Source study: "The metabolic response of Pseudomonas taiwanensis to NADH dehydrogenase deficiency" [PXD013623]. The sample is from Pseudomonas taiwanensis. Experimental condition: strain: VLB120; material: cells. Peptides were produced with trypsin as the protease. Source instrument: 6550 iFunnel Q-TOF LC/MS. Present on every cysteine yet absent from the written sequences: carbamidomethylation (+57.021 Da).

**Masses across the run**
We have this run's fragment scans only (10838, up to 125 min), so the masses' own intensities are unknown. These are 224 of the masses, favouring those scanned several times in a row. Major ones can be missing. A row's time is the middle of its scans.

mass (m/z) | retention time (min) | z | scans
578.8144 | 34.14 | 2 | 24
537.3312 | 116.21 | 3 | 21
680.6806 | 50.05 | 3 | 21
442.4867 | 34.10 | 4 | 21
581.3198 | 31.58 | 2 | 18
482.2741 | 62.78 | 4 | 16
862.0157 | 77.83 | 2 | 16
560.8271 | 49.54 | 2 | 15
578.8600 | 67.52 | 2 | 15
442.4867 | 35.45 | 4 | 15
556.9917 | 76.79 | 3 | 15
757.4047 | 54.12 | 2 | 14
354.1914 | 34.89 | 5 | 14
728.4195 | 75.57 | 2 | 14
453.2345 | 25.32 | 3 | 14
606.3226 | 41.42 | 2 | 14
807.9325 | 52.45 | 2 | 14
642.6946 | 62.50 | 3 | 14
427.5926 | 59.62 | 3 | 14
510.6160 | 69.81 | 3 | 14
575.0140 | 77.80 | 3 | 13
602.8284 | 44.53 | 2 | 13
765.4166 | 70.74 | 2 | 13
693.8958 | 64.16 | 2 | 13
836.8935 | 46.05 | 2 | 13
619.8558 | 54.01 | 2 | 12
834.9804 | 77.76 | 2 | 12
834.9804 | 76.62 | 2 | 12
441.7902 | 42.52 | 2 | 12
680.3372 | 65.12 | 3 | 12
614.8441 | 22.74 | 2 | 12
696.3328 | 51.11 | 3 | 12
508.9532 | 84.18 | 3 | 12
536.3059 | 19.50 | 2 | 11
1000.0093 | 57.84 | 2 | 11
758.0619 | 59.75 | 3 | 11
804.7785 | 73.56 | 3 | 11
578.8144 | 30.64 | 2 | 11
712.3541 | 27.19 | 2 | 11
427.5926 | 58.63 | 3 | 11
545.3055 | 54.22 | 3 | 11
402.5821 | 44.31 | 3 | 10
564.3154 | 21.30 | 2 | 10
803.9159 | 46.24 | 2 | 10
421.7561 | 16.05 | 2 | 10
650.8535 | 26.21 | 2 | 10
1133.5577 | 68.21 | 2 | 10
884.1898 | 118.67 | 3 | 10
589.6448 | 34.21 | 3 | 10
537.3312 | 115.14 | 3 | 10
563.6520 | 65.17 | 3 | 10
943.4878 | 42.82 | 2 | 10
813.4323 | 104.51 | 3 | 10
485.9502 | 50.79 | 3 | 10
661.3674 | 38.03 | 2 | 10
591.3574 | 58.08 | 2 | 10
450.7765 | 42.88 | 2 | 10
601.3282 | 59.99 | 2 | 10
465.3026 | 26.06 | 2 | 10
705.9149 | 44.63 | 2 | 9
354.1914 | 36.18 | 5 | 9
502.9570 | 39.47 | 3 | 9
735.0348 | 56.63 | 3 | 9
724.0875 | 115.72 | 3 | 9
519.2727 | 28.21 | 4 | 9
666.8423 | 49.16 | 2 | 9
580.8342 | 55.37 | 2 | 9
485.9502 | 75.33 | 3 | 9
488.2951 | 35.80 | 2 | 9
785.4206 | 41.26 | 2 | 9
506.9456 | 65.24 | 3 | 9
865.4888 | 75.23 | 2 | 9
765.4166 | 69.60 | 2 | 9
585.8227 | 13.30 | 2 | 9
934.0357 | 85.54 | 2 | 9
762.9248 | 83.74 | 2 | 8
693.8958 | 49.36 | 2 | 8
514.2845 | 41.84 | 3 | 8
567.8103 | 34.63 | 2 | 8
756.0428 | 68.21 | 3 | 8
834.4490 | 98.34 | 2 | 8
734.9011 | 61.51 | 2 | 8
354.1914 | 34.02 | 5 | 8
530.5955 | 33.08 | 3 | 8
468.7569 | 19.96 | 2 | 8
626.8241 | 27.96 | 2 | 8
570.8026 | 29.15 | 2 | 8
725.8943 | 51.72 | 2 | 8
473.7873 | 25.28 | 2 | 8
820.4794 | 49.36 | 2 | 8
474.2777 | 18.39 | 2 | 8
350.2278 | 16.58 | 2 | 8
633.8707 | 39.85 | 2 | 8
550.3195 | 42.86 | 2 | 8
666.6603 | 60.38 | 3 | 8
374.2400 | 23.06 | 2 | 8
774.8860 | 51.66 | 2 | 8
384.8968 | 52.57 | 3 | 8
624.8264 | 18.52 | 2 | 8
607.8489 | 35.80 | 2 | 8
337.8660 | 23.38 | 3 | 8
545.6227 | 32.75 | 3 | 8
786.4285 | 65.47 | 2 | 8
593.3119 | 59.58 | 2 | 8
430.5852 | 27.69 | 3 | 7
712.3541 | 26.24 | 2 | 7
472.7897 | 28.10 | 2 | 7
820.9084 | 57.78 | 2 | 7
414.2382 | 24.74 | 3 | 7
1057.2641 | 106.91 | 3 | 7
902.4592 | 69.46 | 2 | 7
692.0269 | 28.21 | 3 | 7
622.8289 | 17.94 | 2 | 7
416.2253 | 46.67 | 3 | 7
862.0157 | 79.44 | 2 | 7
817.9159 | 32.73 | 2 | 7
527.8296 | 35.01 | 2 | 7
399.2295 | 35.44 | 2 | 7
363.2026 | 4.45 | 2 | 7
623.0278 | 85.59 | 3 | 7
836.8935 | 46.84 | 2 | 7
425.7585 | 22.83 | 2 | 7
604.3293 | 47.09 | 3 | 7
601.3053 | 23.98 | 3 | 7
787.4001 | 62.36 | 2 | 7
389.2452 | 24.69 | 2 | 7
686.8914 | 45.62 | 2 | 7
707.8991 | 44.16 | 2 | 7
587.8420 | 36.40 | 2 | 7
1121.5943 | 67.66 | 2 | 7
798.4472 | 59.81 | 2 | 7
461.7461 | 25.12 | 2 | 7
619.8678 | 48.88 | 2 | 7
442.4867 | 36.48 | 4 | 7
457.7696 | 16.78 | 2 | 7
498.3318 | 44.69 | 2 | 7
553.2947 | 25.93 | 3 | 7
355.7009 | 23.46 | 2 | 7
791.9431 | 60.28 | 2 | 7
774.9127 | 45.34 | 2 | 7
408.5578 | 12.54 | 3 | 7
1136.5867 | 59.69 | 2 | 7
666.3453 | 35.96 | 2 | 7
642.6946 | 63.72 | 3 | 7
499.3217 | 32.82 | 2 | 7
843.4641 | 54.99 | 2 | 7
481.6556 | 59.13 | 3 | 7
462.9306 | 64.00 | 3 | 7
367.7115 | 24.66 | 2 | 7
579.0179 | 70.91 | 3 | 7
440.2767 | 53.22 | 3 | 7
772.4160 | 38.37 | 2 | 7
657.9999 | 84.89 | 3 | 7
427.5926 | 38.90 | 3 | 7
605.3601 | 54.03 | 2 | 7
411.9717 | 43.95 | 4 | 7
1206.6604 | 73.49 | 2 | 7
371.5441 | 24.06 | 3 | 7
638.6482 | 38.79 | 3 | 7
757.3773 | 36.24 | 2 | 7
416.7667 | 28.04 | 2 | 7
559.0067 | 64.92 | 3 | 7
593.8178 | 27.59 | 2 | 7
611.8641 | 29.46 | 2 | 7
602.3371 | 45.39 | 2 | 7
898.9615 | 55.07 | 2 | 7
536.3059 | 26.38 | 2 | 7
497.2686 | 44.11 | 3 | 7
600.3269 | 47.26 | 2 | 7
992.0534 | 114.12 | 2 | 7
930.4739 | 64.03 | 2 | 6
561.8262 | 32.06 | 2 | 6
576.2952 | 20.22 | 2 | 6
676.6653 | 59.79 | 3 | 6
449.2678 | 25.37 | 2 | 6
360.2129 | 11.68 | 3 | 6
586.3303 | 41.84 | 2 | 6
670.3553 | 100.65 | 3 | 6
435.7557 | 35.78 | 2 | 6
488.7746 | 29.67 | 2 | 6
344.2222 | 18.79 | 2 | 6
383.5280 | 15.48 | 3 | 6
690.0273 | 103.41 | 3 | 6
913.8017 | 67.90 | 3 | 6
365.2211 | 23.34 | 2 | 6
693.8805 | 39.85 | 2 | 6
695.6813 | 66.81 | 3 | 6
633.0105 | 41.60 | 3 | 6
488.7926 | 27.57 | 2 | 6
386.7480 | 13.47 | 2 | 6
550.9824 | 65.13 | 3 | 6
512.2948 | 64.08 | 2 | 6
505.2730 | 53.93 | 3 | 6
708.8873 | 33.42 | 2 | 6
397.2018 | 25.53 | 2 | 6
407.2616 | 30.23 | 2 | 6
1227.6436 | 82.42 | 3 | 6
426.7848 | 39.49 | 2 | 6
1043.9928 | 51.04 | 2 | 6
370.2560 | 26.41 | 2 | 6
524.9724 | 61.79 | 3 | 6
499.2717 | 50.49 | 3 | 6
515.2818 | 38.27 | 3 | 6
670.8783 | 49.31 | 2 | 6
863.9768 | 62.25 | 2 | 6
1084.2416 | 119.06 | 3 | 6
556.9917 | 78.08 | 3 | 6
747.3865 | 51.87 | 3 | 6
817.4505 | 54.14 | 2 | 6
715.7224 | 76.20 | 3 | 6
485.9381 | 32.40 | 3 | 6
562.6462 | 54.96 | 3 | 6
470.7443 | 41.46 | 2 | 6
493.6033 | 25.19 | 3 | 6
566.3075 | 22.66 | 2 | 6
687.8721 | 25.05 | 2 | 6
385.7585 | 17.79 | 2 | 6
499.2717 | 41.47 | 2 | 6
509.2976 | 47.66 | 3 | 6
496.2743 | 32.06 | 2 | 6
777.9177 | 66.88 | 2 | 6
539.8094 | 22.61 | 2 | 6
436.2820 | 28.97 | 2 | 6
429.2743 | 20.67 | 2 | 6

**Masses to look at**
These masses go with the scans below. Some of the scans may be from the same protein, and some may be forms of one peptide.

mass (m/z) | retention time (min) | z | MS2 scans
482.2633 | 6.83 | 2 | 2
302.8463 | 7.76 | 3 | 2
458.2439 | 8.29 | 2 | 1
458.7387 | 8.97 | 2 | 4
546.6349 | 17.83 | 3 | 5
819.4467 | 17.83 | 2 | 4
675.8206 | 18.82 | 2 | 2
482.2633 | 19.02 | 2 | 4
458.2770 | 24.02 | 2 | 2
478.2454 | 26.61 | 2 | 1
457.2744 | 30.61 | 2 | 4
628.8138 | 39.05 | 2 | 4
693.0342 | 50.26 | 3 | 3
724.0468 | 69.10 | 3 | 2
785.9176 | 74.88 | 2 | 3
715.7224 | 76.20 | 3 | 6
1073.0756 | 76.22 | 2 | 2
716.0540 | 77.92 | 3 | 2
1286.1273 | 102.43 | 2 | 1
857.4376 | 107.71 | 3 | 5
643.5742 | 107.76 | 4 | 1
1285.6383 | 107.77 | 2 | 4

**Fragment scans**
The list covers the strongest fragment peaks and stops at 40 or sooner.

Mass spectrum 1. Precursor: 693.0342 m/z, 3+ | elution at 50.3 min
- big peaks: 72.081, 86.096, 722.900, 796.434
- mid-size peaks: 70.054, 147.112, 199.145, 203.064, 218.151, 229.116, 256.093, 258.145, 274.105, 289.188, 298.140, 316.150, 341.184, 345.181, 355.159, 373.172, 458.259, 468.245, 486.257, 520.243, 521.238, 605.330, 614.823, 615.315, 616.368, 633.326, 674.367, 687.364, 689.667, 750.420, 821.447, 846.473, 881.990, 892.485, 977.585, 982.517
Best hit: LN(+0.98)SAVFPGAQGGPLEHVIAAK (very strong)
Source protein: Serine hydroxymethyltransferase (glyA, A0A7L9GHV3)
Fragment ions:
ion	m/z
y1	147.11
y2	218.15
y3	289.19
y9	977.59
y14^2	674.37
y15^2	722.90
y16^2	796.43
y20^2	982.52
b2	229.12
b3	316.15
b5	486.26
b6	633.33
y7-NH3	750.42
b3-H2O	298.14
b5-H2O	468.25
b6-H2O	615.32
a5	458.26
a6	605.33
prec-NH3^3	687.36
int(N(+0.98)SA-H2O)	256.09
int(SAV)	258.15
int(N(+0.98)SA)	274.11
int(N(+0.98)SAV)	373.17
Imm-V	72.08
Imm-L/I	86.10

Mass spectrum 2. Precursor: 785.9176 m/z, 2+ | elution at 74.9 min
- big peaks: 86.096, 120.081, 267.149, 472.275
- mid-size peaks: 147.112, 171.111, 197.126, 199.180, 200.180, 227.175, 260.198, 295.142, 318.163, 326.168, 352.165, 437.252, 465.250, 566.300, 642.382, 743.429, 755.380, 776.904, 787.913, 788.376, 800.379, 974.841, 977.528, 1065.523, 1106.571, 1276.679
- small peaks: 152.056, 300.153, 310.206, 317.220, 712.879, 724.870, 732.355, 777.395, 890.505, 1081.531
Best hit: FFGLESFTGLPDLK (strong)
Source protein: Type VI secretion system contractile sheath large subunit (tssC, A0ABR6V3R9)
Fragment ions:
ion	m/z
y1	147.11
y2	260.20
y4	472.28
y6	642.38
y7	743.43
y8	890.51
y9	977.53
y10	1106.57
y12	1276.68
b2	295.14
b3	352.17
b4	465.25
b10-H2O	1081.53
a2	267.15
a4	437.25
prec-H2O^2	776.90
prec-NH3^2	777.40
int(GL)	171.11
int(GLE)	300.15
int(LPD)	326.17
Imm-L/I	86.10
Imm-F	120.08

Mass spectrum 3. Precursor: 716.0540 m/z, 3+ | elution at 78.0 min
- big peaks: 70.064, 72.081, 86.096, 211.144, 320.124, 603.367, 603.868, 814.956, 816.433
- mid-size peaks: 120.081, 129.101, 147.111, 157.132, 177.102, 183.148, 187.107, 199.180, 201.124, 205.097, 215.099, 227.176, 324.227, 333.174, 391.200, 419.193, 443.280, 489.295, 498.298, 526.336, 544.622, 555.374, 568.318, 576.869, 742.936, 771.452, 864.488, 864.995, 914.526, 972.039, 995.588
Best hit: GFDVVSGGTQN(+0.98)HLFLLSLIK (moderate) / GFDVVSGGTQ(+0.98)NHLFLLSLIK (very weak)
Same sequence; the site is what is uncertain.
Source protein: Serine hydroxymethyltransferase (glyA, A0A7L9GHV3)
Fragment ions, assuming the first:
ion	m/z
y1	147.11
y15^2	814.96
y16^2	864.49
b2	205.10
b3	320.12
b4	419.19
y1-H2O	129.10
a2	177.10
a4	391.20
Imm-V	72.08
Imm-L/I	86.10
Imm-F	120.08
y16^2+i	865.00

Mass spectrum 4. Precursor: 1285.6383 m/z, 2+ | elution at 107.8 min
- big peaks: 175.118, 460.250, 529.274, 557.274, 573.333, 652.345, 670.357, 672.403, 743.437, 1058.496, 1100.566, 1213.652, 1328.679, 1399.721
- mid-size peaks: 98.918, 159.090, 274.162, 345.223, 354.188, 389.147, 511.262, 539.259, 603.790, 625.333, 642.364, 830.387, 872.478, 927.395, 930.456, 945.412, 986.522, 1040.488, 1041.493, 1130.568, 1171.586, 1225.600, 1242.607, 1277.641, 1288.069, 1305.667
Best hit: ELAGWICDILADLNNEAVIDAVR (very strong)
Source protein: Serine hydroxymethyltransferase (glyA, A0A7L9GHV3)
Fragment ions:
ion	m/z
y1	175.12
y3	345.22
y4	460.25
y5	573.33
y6	672.40
y7	743.44
y8	872.48
y9	986.52
y10	1100.57
y11	1213.65
y12	1328.68
y13	1399.72
b5	557.27
b6	670.36
b7	830.39
b8	945.41
b9	1058.50
b10	1171.59
b11	1242.61
b5-H2O	539.26
b6-H2O	652.35
b8-H2O	927.40
b9-H2O	1040.49
a5	529.27
a6	642.36
int(ICD)	389.15
Imm-W	159.09

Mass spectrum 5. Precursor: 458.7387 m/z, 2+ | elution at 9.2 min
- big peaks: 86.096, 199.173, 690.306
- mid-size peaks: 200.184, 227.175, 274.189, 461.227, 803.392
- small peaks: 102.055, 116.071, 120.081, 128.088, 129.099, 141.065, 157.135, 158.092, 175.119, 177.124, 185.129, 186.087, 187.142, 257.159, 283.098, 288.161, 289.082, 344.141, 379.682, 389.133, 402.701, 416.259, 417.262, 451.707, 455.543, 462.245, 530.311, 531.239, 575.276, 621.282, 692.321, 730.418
Best hit: ILDN(+0.98)GEVR (strong)
Source protein: Co-chaperonin GroES (groES, A0ABR6V8Q7)
Fragment ions:
ion	m/z
y1	175.12
y2	274.19
y5	575.28
y6	690.31
y7	803.39
b2	227.18
y1-NH3	158.09
y2-NH3	257.16
Imm-L/I	86.10
Imm-E	102.06

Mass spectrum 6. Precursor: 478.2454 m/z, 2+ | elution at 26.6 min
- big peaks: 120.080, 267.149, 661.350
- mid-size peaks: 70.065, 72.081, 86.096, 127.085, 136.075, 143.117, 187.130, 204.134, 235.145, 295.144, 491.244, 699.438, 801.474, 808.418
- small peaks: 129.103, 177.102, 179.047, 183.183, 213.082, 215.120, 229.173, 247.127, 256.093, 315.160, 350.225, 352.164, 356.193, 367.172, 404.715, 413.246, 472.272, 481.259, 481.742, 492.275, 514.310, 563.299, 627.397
Best hit: FFGISAEGK (very strong)
Source protein: Type VI secretion system contractile sheath large subunit (tssC, A0ABR6V3R9)
Fragment ions:
ion	m/z
y2	204.13
y5	491.24
y7	661.35
y8	808.42
y8^2	404.72
b2	295.14
b3	352.16
y1-H2O	129.10
a2	267.15
Imm-L/I	86.10
Imm-F	120.08

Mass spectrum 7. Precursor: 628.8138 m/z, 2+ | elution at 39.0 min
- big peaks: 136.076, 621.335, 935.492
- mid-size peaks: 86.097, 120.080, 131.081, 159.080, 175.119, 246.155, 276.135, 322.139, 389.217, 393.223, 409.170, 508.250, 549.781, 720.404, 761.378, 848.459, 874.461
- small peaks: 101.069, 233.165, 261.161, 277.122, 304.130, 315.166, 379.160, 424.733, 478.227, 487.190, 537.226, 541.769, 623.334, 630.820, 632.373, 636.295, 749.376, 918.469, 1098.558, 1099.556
Best hit: SAYSQVLDFAR (very strong)
Source protein: Serine hydroxymethyltransferase (glyA, A0A7L9GHV3)
Fragment ions:
ion	m/z
y1	175.12
y2	246.16
y3	393.22
y4	508.25
y5	621.34
y6	720.40
y7	848.46
y7^2	424.73
y8	935.49
y9	1098.56
y9^2	549.78
b3	322.14
b4	409.17
b5	537.23
b6	636.30
b7	749.38
y8-NH3	918.47
b3-H2O	304.13
a2	131.08
int(SQV)	315.17
int(YSQ)	379.16
int(YSQV)	478.23
Imm-L/I	86.10
Imm-Q	101.07
Imm-F	120.08
Imm-Y	136.08
y9+i	1099.56

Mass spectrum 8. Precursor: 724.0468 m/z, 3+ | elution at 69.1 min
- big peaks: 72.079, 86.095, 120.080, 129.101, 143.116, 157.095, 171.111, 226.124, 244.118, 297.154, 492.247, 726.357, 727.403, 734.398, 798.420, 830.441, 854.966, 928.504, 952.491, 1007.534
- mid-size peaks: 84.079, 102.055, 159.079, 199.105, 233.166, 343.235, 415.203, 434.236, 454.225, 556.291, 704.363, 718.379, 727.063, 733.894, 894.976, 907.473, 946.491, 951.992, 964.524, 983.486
Best hit: GVSAFIEELLKPQNDGEPVK (strong)
Source protein: Type VI secretion system contractile sheath large subunit (tssC, A0ABR6V3R9)
Fragment ions:
ion	m/z
y3	343.24
y9	983.49
y9^2	492.25
y10^2	556.29
y13^2	733.89
y14^2	798.42
y15^2	854.97
y16^2	928.50
y18^2	1007.53
b2	157.10
b7	704.36
b9	946.49
b4-H2O	297.15
a2	129.10
prec-NH3^3	718.38
Imm-V	72.08
Imm-L/I	86.10
Imm-E	102.06
Imm-F	120.08
y13^2+i	734.40

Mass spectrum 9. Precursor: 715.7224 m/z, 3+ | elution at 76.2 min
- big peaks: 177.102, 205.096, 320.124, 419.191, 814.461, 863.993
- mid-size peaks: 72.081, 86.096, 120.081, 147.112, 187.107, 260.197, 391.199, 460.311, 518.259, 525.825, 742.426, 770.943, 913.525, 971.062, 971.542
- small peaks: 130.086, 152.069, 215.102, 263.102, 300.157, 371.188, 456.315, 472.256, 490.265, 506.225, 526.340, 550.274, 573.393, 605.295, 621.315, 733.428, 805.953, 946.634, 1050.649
Best hit: GFDVVSGGTQNHLFLLSLIK (very strong)
Source protein: Serine hydroxymethyltransferase (glyA, A0A7L9GHV3)
Fragment ions:
ion	m/z
y1	147.11
y2	260.20
y4	460.31
y5	573.39
y8	946.63
y13^2	742.43
y14^2	770.94
y15^2	814.46
y16^2	863.99
y17^2	913.53
b2	205.10
b3	320.12
b4	419.19
b5	518.26
b6	605.30
y1-NH3	130.09
y13-H2O^2	733.43
y15-NH3^2	805.95
a2	177.10
a4	391.20
a5	490.27
int(VS)	187.11
int(DV)	215.10
int(FD)	263.10
Imm-V	72.08
Imm-L/I	86.10
Imm-F	120.08

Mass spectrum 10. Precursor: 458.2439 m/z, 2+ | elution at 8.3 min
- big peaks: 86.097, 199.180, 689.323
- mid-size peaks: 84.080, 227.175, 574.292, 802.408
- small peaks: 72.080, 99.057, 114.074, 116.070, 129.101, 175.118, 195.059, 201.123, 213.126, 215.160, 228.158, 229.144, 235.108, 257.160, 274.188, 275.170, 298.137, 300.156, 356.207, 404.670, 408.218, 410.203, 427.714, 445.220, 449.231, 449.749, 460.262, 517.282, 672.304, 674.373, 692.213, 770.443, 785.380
Relative to scan 5, the neutral mass is about 0.99 Da lighter. The peaks in common include scan 5's b2, y1 and y2. Shifted by that mass: that scan's y5 to 574.29, y6 to 689.32, y7 to 802.41.
Best hit: ILDNGEVR (very strong)
Source protein: Co-chaperonin GroES (groES, A0ABR6V8Q7)
Fragment ions:
ion	m/z
y1	175.12
y2	274.19
y5	574.29
y6	689.32
y7	802.41
b2	227.18
y2-NH3	257.16
y7-NH3	785.38
a2	199.18
Imm-V	72.08
Imm-L/I	86.10

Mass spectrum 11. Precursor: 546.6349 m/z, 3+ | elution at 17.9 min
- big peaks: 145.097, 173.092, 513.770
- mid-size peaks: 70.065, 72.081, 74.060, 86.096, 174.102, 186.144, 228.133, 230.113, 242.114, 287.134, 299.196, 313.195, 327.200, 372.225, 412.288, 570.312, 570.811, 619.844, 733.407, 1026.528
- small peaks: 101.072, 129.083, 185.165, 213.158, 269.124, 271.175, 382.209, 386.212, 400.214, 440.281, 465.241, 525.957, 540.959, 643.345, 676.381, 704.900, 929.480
Best hit: TAGGIVLPGSAAEKPNR (very strong)
Source protein: Co-chaperonin GroES (groES, A0ABR6V8Q7)
Fragment ions:
ion	m/z
y3	386.21
y5	643.35
y9	929.48
y9^2	465.24
y10	1026.53
y10^2	513.77
y11^2	570.31
y12^2	619.84
y13^2	676.38
y14^2	704.90
y15^2	733.41
b2	173.09
b3	230.11
b4	287.13
b5	400.21
b4-H2O	269.12
b5-H2O	382.21
a1	74.06
a2	145.10
a5	372.23
prec-NH3^3	540.96
int(IV-CO)	185.17
int(IV)	213.16
int(GGI)	228.13
int(PGS)	242.11
int(GGIV)	327.20
Imm-P	70.07
Imm-V	72.08
Imm-L/I	86.10
y11^2+i	570.81

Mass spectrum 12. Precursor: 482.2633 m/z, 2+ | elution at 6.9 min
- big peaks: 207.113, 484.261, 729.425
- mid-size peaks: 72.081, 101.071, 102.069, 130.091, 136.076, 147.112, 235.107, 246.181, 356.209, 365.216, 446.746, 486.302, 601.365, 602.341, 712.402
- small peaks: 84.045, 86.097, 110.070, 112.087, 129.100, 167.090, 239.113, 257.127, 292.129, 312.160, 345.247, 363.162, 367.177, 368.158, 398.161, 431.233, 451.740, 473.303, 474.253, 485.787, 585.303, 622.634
Best hit: AYQQQVVK (very strong)
Source protein: Serine hydroxymethyltransferase (glyA, A0A7L9GHV3)
Fragment ions:
ion	m/z
y1	147.11
y2	246.18
y3	345.25
y4	473.30
y5	601.37
y6	729.43
y6^2	365.22
y7^2	446.75
b2	235.11
b3	363.16
y1-H2O	129.10
y6-NH3	712.40
a2	207.11
int(YQ)	292.13
Imm-V	72.08
Imm-Q-NH3	84.05
Imm-Q	101.07
Imm-Y	136.08

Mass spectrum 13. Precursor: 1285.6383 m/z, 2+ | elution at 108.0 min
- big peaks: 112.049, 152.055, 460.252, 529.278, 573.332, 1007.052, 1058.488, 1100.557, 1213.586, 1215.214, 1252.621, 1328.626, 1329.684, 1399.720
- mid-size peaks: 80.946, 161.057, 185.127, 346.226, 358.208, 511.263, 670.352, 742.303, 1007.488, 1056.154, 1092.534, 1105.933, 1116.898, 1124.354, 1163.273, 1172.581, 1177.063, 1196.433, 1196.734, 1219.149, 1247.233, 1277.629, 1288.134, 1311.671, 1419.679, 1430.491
Same precursor as scan 4 and at about the same time. The peaks in common include scan 4's b6, b9, y4, y5, y10 and y13.
Best hit: ELAGWICDILADLNNEAVIDAVR (strong)
Source protein: Serine hydroxymethyltransferase (glyA, A0A7L9GHV3)
Fragment ions:
ion	m/z
y4	460.25
y5	573.33
y10	1100.56
y13	1399.72
b6	670.35
b9	1058.49
y12-NH3	1311.67

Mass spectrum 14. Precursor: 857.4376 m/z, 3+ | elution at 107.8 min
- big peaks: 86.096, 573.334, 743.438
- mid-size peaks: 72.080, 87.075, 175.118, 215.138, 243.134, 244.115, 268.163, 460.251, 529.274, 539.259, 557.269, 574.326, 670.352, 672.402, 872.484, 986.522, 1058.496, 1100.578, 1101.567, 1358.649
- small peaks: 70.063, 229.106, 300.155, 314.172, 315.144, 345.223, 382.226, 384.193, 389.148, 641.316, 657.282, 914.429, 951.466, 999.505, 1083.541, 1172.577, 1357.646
Same neutral mass as scan 4, at another charge and at about the same time. Recurring here: scan 4's y3, y4, y5, y6, y7, y8, y9 and y10.
Best hit: ELAGWICDILADLNNEAVIDAVR (strong)
Source protein: Serine hydroxymethyltransferase (glyA, A0A7L9GHV3)
Fragment ions:
ion	m/z
y1	175.12
y3	345.22
y4	460.25
y5	573.33
y6	672.40
y7	743.44
y8	872.48
y9	986.52
y10	1100.58
b2	243.13
b3	314.17
b5	557.27
b6	670.35
b9	1058.50
b12	1357.65
y10-NH3	1083.54
b5-H2O	539.26
a2	215.14
a5	529.27
int(LAD)	300.16
int(AGW)	315.14
int(ICD)	389.15
Imm-V	72.08
Imm-L/I	86.10
b12+i	1358.65

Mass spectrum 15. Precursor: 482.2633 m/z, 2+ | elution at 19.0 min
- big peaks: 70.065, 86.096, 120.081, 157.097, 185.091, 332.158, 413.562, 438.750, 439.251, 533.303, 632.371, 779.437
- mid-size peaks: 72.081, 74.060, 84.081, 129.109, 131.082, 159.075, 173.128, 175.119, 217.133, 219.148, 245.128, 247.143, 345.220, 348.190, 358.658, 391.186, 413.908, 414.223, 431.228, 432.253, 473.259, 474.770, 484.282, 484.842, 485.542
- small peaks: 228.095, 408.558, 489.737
Best hit: SPFVTSGLR (very strong)
Source protein: Serine hydroxymethyltransferase (glyA, A0A7L9GHV3)
Fragment ions:
ion	m/z
y1	175.12
y3	345.22
y4	432.25
y5	533.30
y6	632.37
y7	779.44
y8^2	438.75
b2	185.09
b3	332.16
b4	431.23
a2	157.10
prec-H2O^2	473.26
int(PF-CO)	217.13
int(FV-CO)	219.15
int(PF)	245.13
int(FV)	247.14
int(FVT)	348.19
Imm-P	70.07
Imm-V	72.08
Imm-T	74.06
Imm-L/I	86.10
Imm-F	120.08

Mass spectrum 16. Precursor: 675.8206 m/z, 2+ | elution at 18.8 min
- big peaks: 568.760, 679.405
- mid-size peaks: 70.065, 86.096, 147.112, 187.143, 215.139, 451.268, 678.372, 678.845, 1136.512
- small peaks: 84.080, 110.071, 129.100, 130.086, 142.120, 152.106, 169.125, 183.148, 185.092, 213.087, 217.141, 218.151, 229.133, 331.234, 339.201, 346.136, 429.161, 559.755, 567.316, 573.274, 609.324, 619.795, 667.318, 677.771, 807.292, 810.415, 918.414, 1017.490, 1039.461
Best hit: LTPDDEAYDIAK (very strong)
Source protein: Type VI secretion system contractile sheath large subunit (tssC, A0ABR6V3R9)
Fragment ions:
ion	m/z
y1	147.11
y2	218.15
y3	331.23
y5	609.32
y9	1039.46
y10	1136.51
y10^2	568.76
b2	215.14
y1-NH3	130.09
y10-H2O^2	559.76
a2	187.14
prec-NH3^2	667.32
int(PD-CO)	185.09
int(PD)	213.09
int(TPDD)	429.16
Imm-P	70.07
Imm-K-NH3	84.08
Imm-L/I	86.10

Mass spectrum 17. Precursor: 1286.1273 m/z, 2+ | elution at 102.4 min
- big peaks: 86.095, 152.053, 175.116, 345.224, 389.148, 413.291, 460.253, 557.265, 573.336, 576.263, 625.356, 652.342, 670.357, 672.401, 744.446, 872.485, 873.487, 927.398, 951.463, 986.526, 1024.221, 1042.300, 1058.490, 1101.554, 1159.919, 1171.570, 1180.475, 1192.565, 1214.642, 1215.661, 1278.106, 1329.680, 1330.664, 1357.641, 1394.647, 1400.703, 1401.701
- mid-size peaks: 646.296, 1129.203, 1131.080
Against scan 14, this peptide measures about 0.95 Da heavier. Recurring here: that scan's b12, y1, y3, y4, y5, y6, y8 and y9.
Best hit: ELAGWICDILADLN(+0.98)NEAVIDAVR (strong) / ELAGWICDILADLNN(+0.98)EAVIDAVR (very weak)
Same sequence; the site is what is uncertain.
Source protein: Serine hydroxymethyltransferase (glyA, A0A7L9GHV3)
Fragment ions, assuming the first:
ion	m/z
y1	175.12
y3	345.22
y4	460.25
y5	573.34
y6	672.40
y8	872.49
y9	986.53
y10	1101.55
y11	1214.64
y12	1329.68
y13	1400.70
y17^2	951.46
b5	557.27
b6	670.36
b9	1058.49
b10	1171.57
b12	1357.64
b6-H2O	652.34
b8-H2O	927.40
int(ICD)	389.15
Imm-L/I	86.10
y13+i	1401.70

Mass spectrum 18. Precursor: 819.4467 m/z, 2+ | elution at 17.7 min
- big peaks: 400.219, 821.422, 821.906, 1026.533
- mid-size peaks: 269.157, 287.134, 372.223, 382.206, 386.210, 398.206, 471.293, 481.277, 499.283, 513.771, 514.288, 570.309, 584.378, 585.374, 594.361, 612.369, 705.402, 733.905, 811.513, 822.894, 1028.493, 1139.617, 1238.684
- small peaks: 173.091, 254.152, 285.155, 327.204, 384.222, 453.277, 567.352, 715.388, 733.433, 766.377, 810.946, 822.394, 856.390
Same neutral mass as scan 11, in a different charge state and at about the same time. Shared peaks include scan 11's b2, b4, b5, y3, y10, y10^2 and y11^2.
Best hit: TAGGIVLPGSAAEKPNR (strong)
Source protein: Co-chaperonin GroES (groES, A0ABR6V8Q7)
Fragment ions:
ion	m/z
y3	386.21
y10	1026.53
y10^2	513.77
y11	1139.62
y11^2	570.31
y12	1238.68
b2	173.09
b4	287.13
b5	400.22
b6	499.28
b7	612.37
b5-H2O	382.21
b6-H2O	481.28
b7-H2O	594.36
a5	372.22
a6	471.29
a7	584.38
prec-NH3^2	810.95
int(GGIV)	327.20

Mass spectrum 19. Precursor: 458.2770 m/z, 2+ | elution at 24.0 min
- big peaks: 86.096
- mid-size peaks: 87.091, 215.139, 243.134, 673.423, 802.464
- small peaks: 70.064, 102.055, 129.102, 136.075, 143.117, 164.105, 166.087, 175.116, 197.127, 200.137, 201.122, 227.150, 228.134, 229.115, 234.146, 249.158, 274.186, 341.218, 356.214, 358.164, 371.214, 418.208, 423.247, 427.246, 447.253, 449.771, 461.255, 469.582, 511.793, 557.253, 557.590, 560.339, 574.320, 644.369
Best hit: IEILNVSK (very strong)
Source protein: Type VI secretion system contractile sheath large subunit (tssC, A0ABR6V3R9)
Fragment ions:
ion	m/z
y2	234.15
y4	447.25
y5	560.34
y6	673.42
y7	802.46
b2	243.13
b3	356.21
y1-H2O	129.10
a2	215.14
int(LN-CO)	200.14
int(LN)	228.13
int(ILN)	341.22
Imm-L/I	86.10
Imm-E	102.06

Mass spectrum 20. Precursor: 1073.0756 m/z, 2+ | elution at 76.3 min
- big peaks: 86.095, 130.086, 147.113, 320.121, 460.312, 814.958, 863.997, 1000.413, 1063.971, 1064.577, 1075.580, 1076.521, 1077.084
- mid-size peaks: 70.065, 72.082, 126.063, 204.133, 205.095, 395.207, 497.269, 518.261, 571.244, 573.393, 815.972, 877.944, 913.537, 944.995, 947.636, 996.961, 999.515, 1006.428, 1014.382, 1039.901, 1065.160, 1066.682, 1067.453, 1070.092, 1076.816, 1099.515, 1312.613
Same neutral mass as scan 9, in a different charge state and at about the same time. Shared peaks include that scan's b2, b3, b5, y1, y4, y5, y16^2 and y17^2.
Best hit: GFDVVSGGTQNHLFLLSLIK (strong)
Source protein: Serine hydroxymethyltransferase (glyA, A0A7L9GHV3)
Fragment ions:
ion	m/z
y1	147.11
y4	460.31
y5	573.39
y16^2	864.00
y17^2	913.54
b2	205.10
b3	320.12
b5	518.26
b13	1312.61
y1-NH3	130.09
y9-NH3	1066.68
b17-H2O^2	877.94
prec-NH3^2	1064.58
Imm-V	72.08
Imm-L/I	86.10

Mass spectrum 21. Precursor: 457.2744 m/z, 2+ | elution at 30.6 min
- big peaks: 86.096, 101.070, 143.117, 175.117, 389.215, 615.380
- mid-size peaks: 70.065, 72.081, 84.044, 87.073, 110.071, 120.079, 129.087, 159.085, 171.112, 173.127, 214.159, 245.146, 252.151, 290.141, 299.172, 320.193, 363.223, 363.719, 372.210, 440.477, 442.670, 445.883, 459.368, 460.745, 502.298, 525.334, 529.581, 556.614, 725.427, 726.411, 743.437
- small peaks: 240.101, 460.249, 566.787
Best hit: GLQLLVDR (very strong)
Source protein: Type VI secretion system contractile sheath large subunit (tssC, A0ABR6V3R9)
Fragment ions:
ion	m/z
y1	175.12
y2	290.14
y3	389.22
y4	502.30
y5	615.38
y6	743.44
b2	171.11
b3	299.17
b5	525.33
y6-H2O	725.43
y6-NH3	726.41
y6-H2O^2	363.22
a2	143.12
Imm-V	72.08
Imm-Q-NH3	84.04
Imm-L/I	86.10
Imm-Q	101.07

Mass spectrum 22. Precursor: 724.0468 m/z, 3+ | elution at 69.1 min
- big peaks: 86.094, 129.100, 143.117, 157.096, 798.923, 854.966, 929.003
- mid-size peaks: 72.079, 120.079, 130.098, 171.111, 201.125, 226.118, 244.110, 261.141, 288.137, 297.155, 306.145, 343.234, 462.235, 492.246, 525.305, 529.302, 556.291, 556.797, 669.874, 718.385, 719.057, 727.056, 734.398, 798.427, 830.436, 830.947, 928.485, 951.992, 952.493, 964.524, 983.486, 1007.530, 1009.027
The same precursor as scan 8 and at about the same time. Recurring here: that scan's y3, y9, y9^2, y10^2, y14^2, y15^2, y16^2 and y18^2.
Best hit: GVSAFIEELLKPQNDGEPVK (strong)
Source protein: Type VI secretion system contractile sheath large subunit (tssC, A0ABR6V3R9)
Fragment ions:
ion	m/z
y3	343.23
y5	529.30
y9	983.49
y9^2	492.25
y10^2	556.29
y14^2	798.43
y15^2	854.97
y16^2	928.49
y18^2	1007.53
b2	157.10
b5	462.24
b3-H2O	226.12
b4-H2O	297.16
a2	129.10
prec-NH3^3	718.39
int(SAF-H2O)	288.14
int(SAF)	306.15
Imm-V	72.08
Imm-L/I	86.09
Imm-F	120.08
y10^2+i	556.80
y14^2+i	798.92

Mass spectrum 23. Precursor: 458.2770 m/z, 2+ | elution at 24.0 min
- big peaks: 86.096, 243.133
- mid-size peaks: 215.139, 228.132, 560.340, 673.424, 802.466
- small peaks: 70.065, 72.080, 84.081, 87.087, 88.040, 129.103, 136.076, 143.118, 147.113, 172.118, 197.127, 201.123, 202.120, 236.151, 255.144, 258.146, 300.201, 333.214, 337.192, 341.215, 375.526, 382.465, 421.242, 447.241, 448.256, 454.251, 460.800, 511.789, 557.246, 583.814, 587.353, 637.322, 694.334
The same precursor as scan 19 and at about the same time. Recurring here: that scan's b2, y5, y6 and y7.
Best hit: IEILNVSK (very strong)
Source protein: Type VI secretion system contractile sheath large subunit (tssC, A0ABR6V3R9)
Fragment ions:
ion	m/z
y1	147.11
y3	333.21
y5	560.34
y6	673.42
y7	802.47
b2	243.13
y1-H2O	129.10
a2	215.14
int(LN)	228.13
int(ILN)	341.22
Imm-V	72.08
Imm-K-NH3	84.08
Imm-L/I	86.10

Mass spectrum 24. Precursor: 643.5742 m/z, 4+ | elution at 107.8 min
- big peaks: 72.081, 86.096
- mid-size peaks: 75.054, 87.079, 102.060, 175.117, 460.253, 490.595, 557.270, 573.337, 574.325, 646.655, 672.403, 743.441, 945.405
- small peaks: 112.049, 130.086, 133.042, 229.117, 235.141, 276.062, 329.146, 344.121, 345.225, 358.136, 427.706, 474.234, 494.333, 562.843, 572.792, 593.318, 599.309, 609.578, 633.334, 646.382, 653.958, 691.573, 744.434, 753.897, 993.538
Best hit: ELAGWICDILADLNNEAVIDAVR via the M+1 peak (moderate) / ELAGWICDILADLN(+0.98)NEAVIDAVR (very weak) / ELAGWICDILADLNN(+0.98)EAVIDAVR (very weak)
Either deamidation, or the instrument picked a heavier isotope.
Source protein: Serine hydroxymethyltransferase (glyA, A0A7L9GHV3)
Fragment ions, assuming the first:
ion	m/z
y1	175.12
y3	345.23
y4	460.25
y5	573.34
y6	672.40
y7	743.44
b5	557.27
b8	945.41
int(DI)	229.12
int(NNE)	358.14
Imm-V	72.08
Imm-L/I	86.10
Imm-C(cam)	133.04

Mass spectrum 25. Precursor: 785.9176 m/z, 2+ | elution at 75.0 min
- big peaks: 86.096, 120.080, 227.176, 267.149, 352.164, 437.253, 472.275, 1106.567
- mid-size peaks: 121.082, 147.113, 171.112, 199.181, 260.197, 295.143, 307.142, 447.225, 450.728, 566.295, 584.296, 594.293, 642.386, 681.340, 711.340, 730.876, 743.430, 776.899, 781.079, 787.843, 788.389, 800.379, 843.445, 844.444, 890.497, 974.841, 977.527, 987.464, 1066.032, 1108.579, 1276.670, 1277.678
The same precursor as scan 2 and at about the same time. The peaks in common include scan 2's y2, y4, y6, y7, y8, y9, y10 and y12.
Best hit: FFGLESFTGLPDLK (strong)
Source protein: Type VI secretion system contractile sheath large subunit (tssC, A0ABR6V3R9)
Fragment ions:
ion	m/z
y1	147.11
y2	260.20
y4	472.28
y6	642.39
y7	743.43
y8	890.50
y9	977.53
y10	1106.57
y12	1276.67
b2	295.14
b3	352.16
b5	594.29
a2	267.15
a5	566.30
prec-H2O^2	776.90
int(GL)	171.11
int(FGLE)	447.23
Imm-L/I	86.10
Imm-F	120.08
Imm-F+i	121.08

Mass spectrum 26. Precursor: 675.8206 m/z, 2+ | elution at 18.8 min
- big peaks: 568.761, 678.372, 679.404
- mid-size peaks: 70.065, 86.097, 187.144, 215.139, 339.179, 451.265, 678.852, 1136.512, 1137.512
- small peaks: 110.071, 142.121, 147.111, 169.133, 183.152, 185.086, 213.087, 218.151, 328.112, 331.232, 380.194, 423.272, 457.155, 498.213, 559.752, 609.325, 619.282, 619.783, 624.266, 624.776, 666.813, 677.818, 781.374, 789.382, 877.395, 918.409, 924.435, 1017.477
The same precursor as scan 16 and at about the same time. Shared peaks include scan 16's b2, y1, y2, y3, y5, y10 and y10^2.
Best hit: LTPDDEAYDIAK (very strong)
Source protein: Type VI secretion system contractile sheath large subunit (tssC, A0ABR6V3R9)
Fragment ions:
ion	m/z
y1	147.11
y2	218.15
y3	331.23
y5	609.33
y8	924.44
y10	1136.51
y10^2	568.76
y11^2	619.28
b2	215.14
y10-H2O^2	559.75
a2	187.14
prec-H2O^2	666.81
int(PD)	213.09
int(PDD)	328.11
int(PDDE)	457.16
Imm-P	70.07
Imm-L/I	86.10
y10+i	1137.51

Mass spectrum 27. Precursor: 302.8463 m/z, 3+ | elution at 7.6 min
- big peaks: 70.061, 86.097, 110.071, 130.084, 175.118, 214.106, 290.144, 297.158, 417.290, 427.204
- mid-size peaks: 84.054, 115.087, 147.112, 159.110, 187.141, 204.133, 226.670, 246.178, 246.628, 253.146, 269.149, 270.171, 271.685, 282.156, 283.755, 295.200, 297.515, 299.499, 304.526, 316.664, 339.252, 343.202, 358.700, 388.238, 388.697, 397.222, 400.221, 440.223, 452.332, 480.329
Best hit: LRPLHDR (strong)
Source protein: Co-chaperonin GroES (groES, A0ABR6V8Q7)
Fragment ions:
ion	m/z
y1	175.12
y2	290.14
y3	427.20
y3^2	214.11
y6^2	397.22
b4	480.33
a3	339.25
a4	452.33
Imm-L/I	86.10
Imm-H	110.07

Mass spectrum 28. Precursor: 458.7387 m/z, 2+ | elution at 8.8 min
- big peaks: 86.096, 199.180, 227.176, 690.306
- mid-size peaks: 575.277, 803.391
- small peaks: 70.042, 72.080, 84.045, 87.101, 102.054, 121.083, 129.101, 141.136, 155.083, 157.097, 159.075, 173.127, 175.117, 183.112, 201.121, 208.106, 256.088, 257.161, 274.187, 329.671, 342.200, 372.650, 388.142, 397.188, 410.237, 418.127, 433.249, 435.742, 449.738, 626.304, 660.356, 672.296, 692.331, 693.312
Same precursor as scan 5 and at about the same time. Shared peaks include that scan's b2, y1, y2, y5, y6 and y7.
Best hit: ILDN(+0.98)GEVR (strong)
Source protein: Co-chaperonin GroES (groES, A0ABR6V8Q7)
Fragment ions:
ion	m/z
y1	175.12
y2	274.19
y5	575.28
y6	690.31
y7	803.39
b2	227.18
b3	342.20
y2-NH3	257.16
y6-H2O	672.30
a2	199.18
prec-H2O^2	449.74
Imm-V	72.08
Imm-E-H2O	84.05
Imm-L/I	86.10
Imm-E	102.05
Imm-L/I+i	87.10

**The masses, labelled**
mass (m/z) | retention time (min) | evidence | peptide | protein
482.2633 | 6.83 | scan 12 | AYQQQVVK | glyA
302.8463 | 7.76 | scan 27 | LRPLHDR | groES
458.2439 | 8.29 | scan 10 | ILDNGEVR | groES
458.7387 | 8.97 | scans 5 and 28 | ILDN(+0.98)GEVR | groES
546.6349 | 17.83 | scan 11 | TAGGIVLPGSAAEKPNR | groES
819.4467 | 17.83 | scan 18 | TAGGIVLPGSAAEKPNR | groES
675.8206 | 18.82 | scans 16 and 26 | LTPDDEAYDIAK | tssC
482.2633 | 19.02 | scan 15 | SPFVTSGLR | glyA
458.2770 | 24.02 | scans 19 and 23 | IEILNVSK | tssC
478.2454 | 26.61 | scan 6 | FFGISAEGK | tssC
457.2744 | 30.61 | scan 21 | GLQLLVDR | tssC
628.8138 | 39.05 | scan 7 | SAYSQVLDFAR | glyA
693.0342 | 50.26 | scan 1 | LN(+0.98)SAVFPGAQGGPLEHVIAAK | glyA
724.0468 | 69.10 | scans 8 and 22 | GVSAFIEELLKPQNDGEPVK | tssC
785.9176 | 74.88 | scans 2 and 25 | FFGLESFTGLPDLK | tssC
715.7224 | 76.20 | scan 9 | GFDVVSGGTQNHLFLLSLIK | glyA
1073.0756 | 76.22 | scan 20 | GFDVVSGGTQNHLFLLSLIK | glyA
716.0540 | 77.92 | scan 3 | GFDVVSGGTQN(+0.98)HLFLLSLIK (site uncertain) | glyA
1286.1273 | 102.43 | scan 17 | ELAGWICDILADLN(+0.98)NEAVIDAVR (site uncertain) | glyA
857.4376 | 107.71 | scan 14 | ELAGWICDILADLNNEAVIDAVR | glyA
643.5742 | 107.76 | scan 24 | ELAGWICDILADLNNEAVIDAVR via the M+1 peak (uncertain) | glyA
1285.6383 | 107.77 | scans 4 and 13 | ELAGWICDILADLNNEAVIDAVR | glyA

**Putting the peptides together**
- Scans 1, 3, 4, 7, 9, 12, 13, 14, 15, 17, 20 and 24: 6 peptides of Serine hydroxymethyltransferase (glyA, A0A7L9GHV3). These scans cover residues 175-185, 251-271, 285-292, 305-324, 354-362 and 380-402 of its 417 residues.
- Scans 2, 6, 8, 16, 19, 21, 22, 23, 25 and 26: 6 peptides of Type VI secretion system contractile sheath large subunit (tssC, A0ABR6V3R9). These scans cover residues 27-38, 40-59, 96-103, 112-119, 195-208 and 367-375 of its 490 residues.
- Scans 5, 10, 11, 18, 27 and 28: 3 peptides of Co-chaperonin GroES (groES, A0ABR6V8Q7). These scans cover residues 3-9, 21-37 and 48-55 of its 97 residues.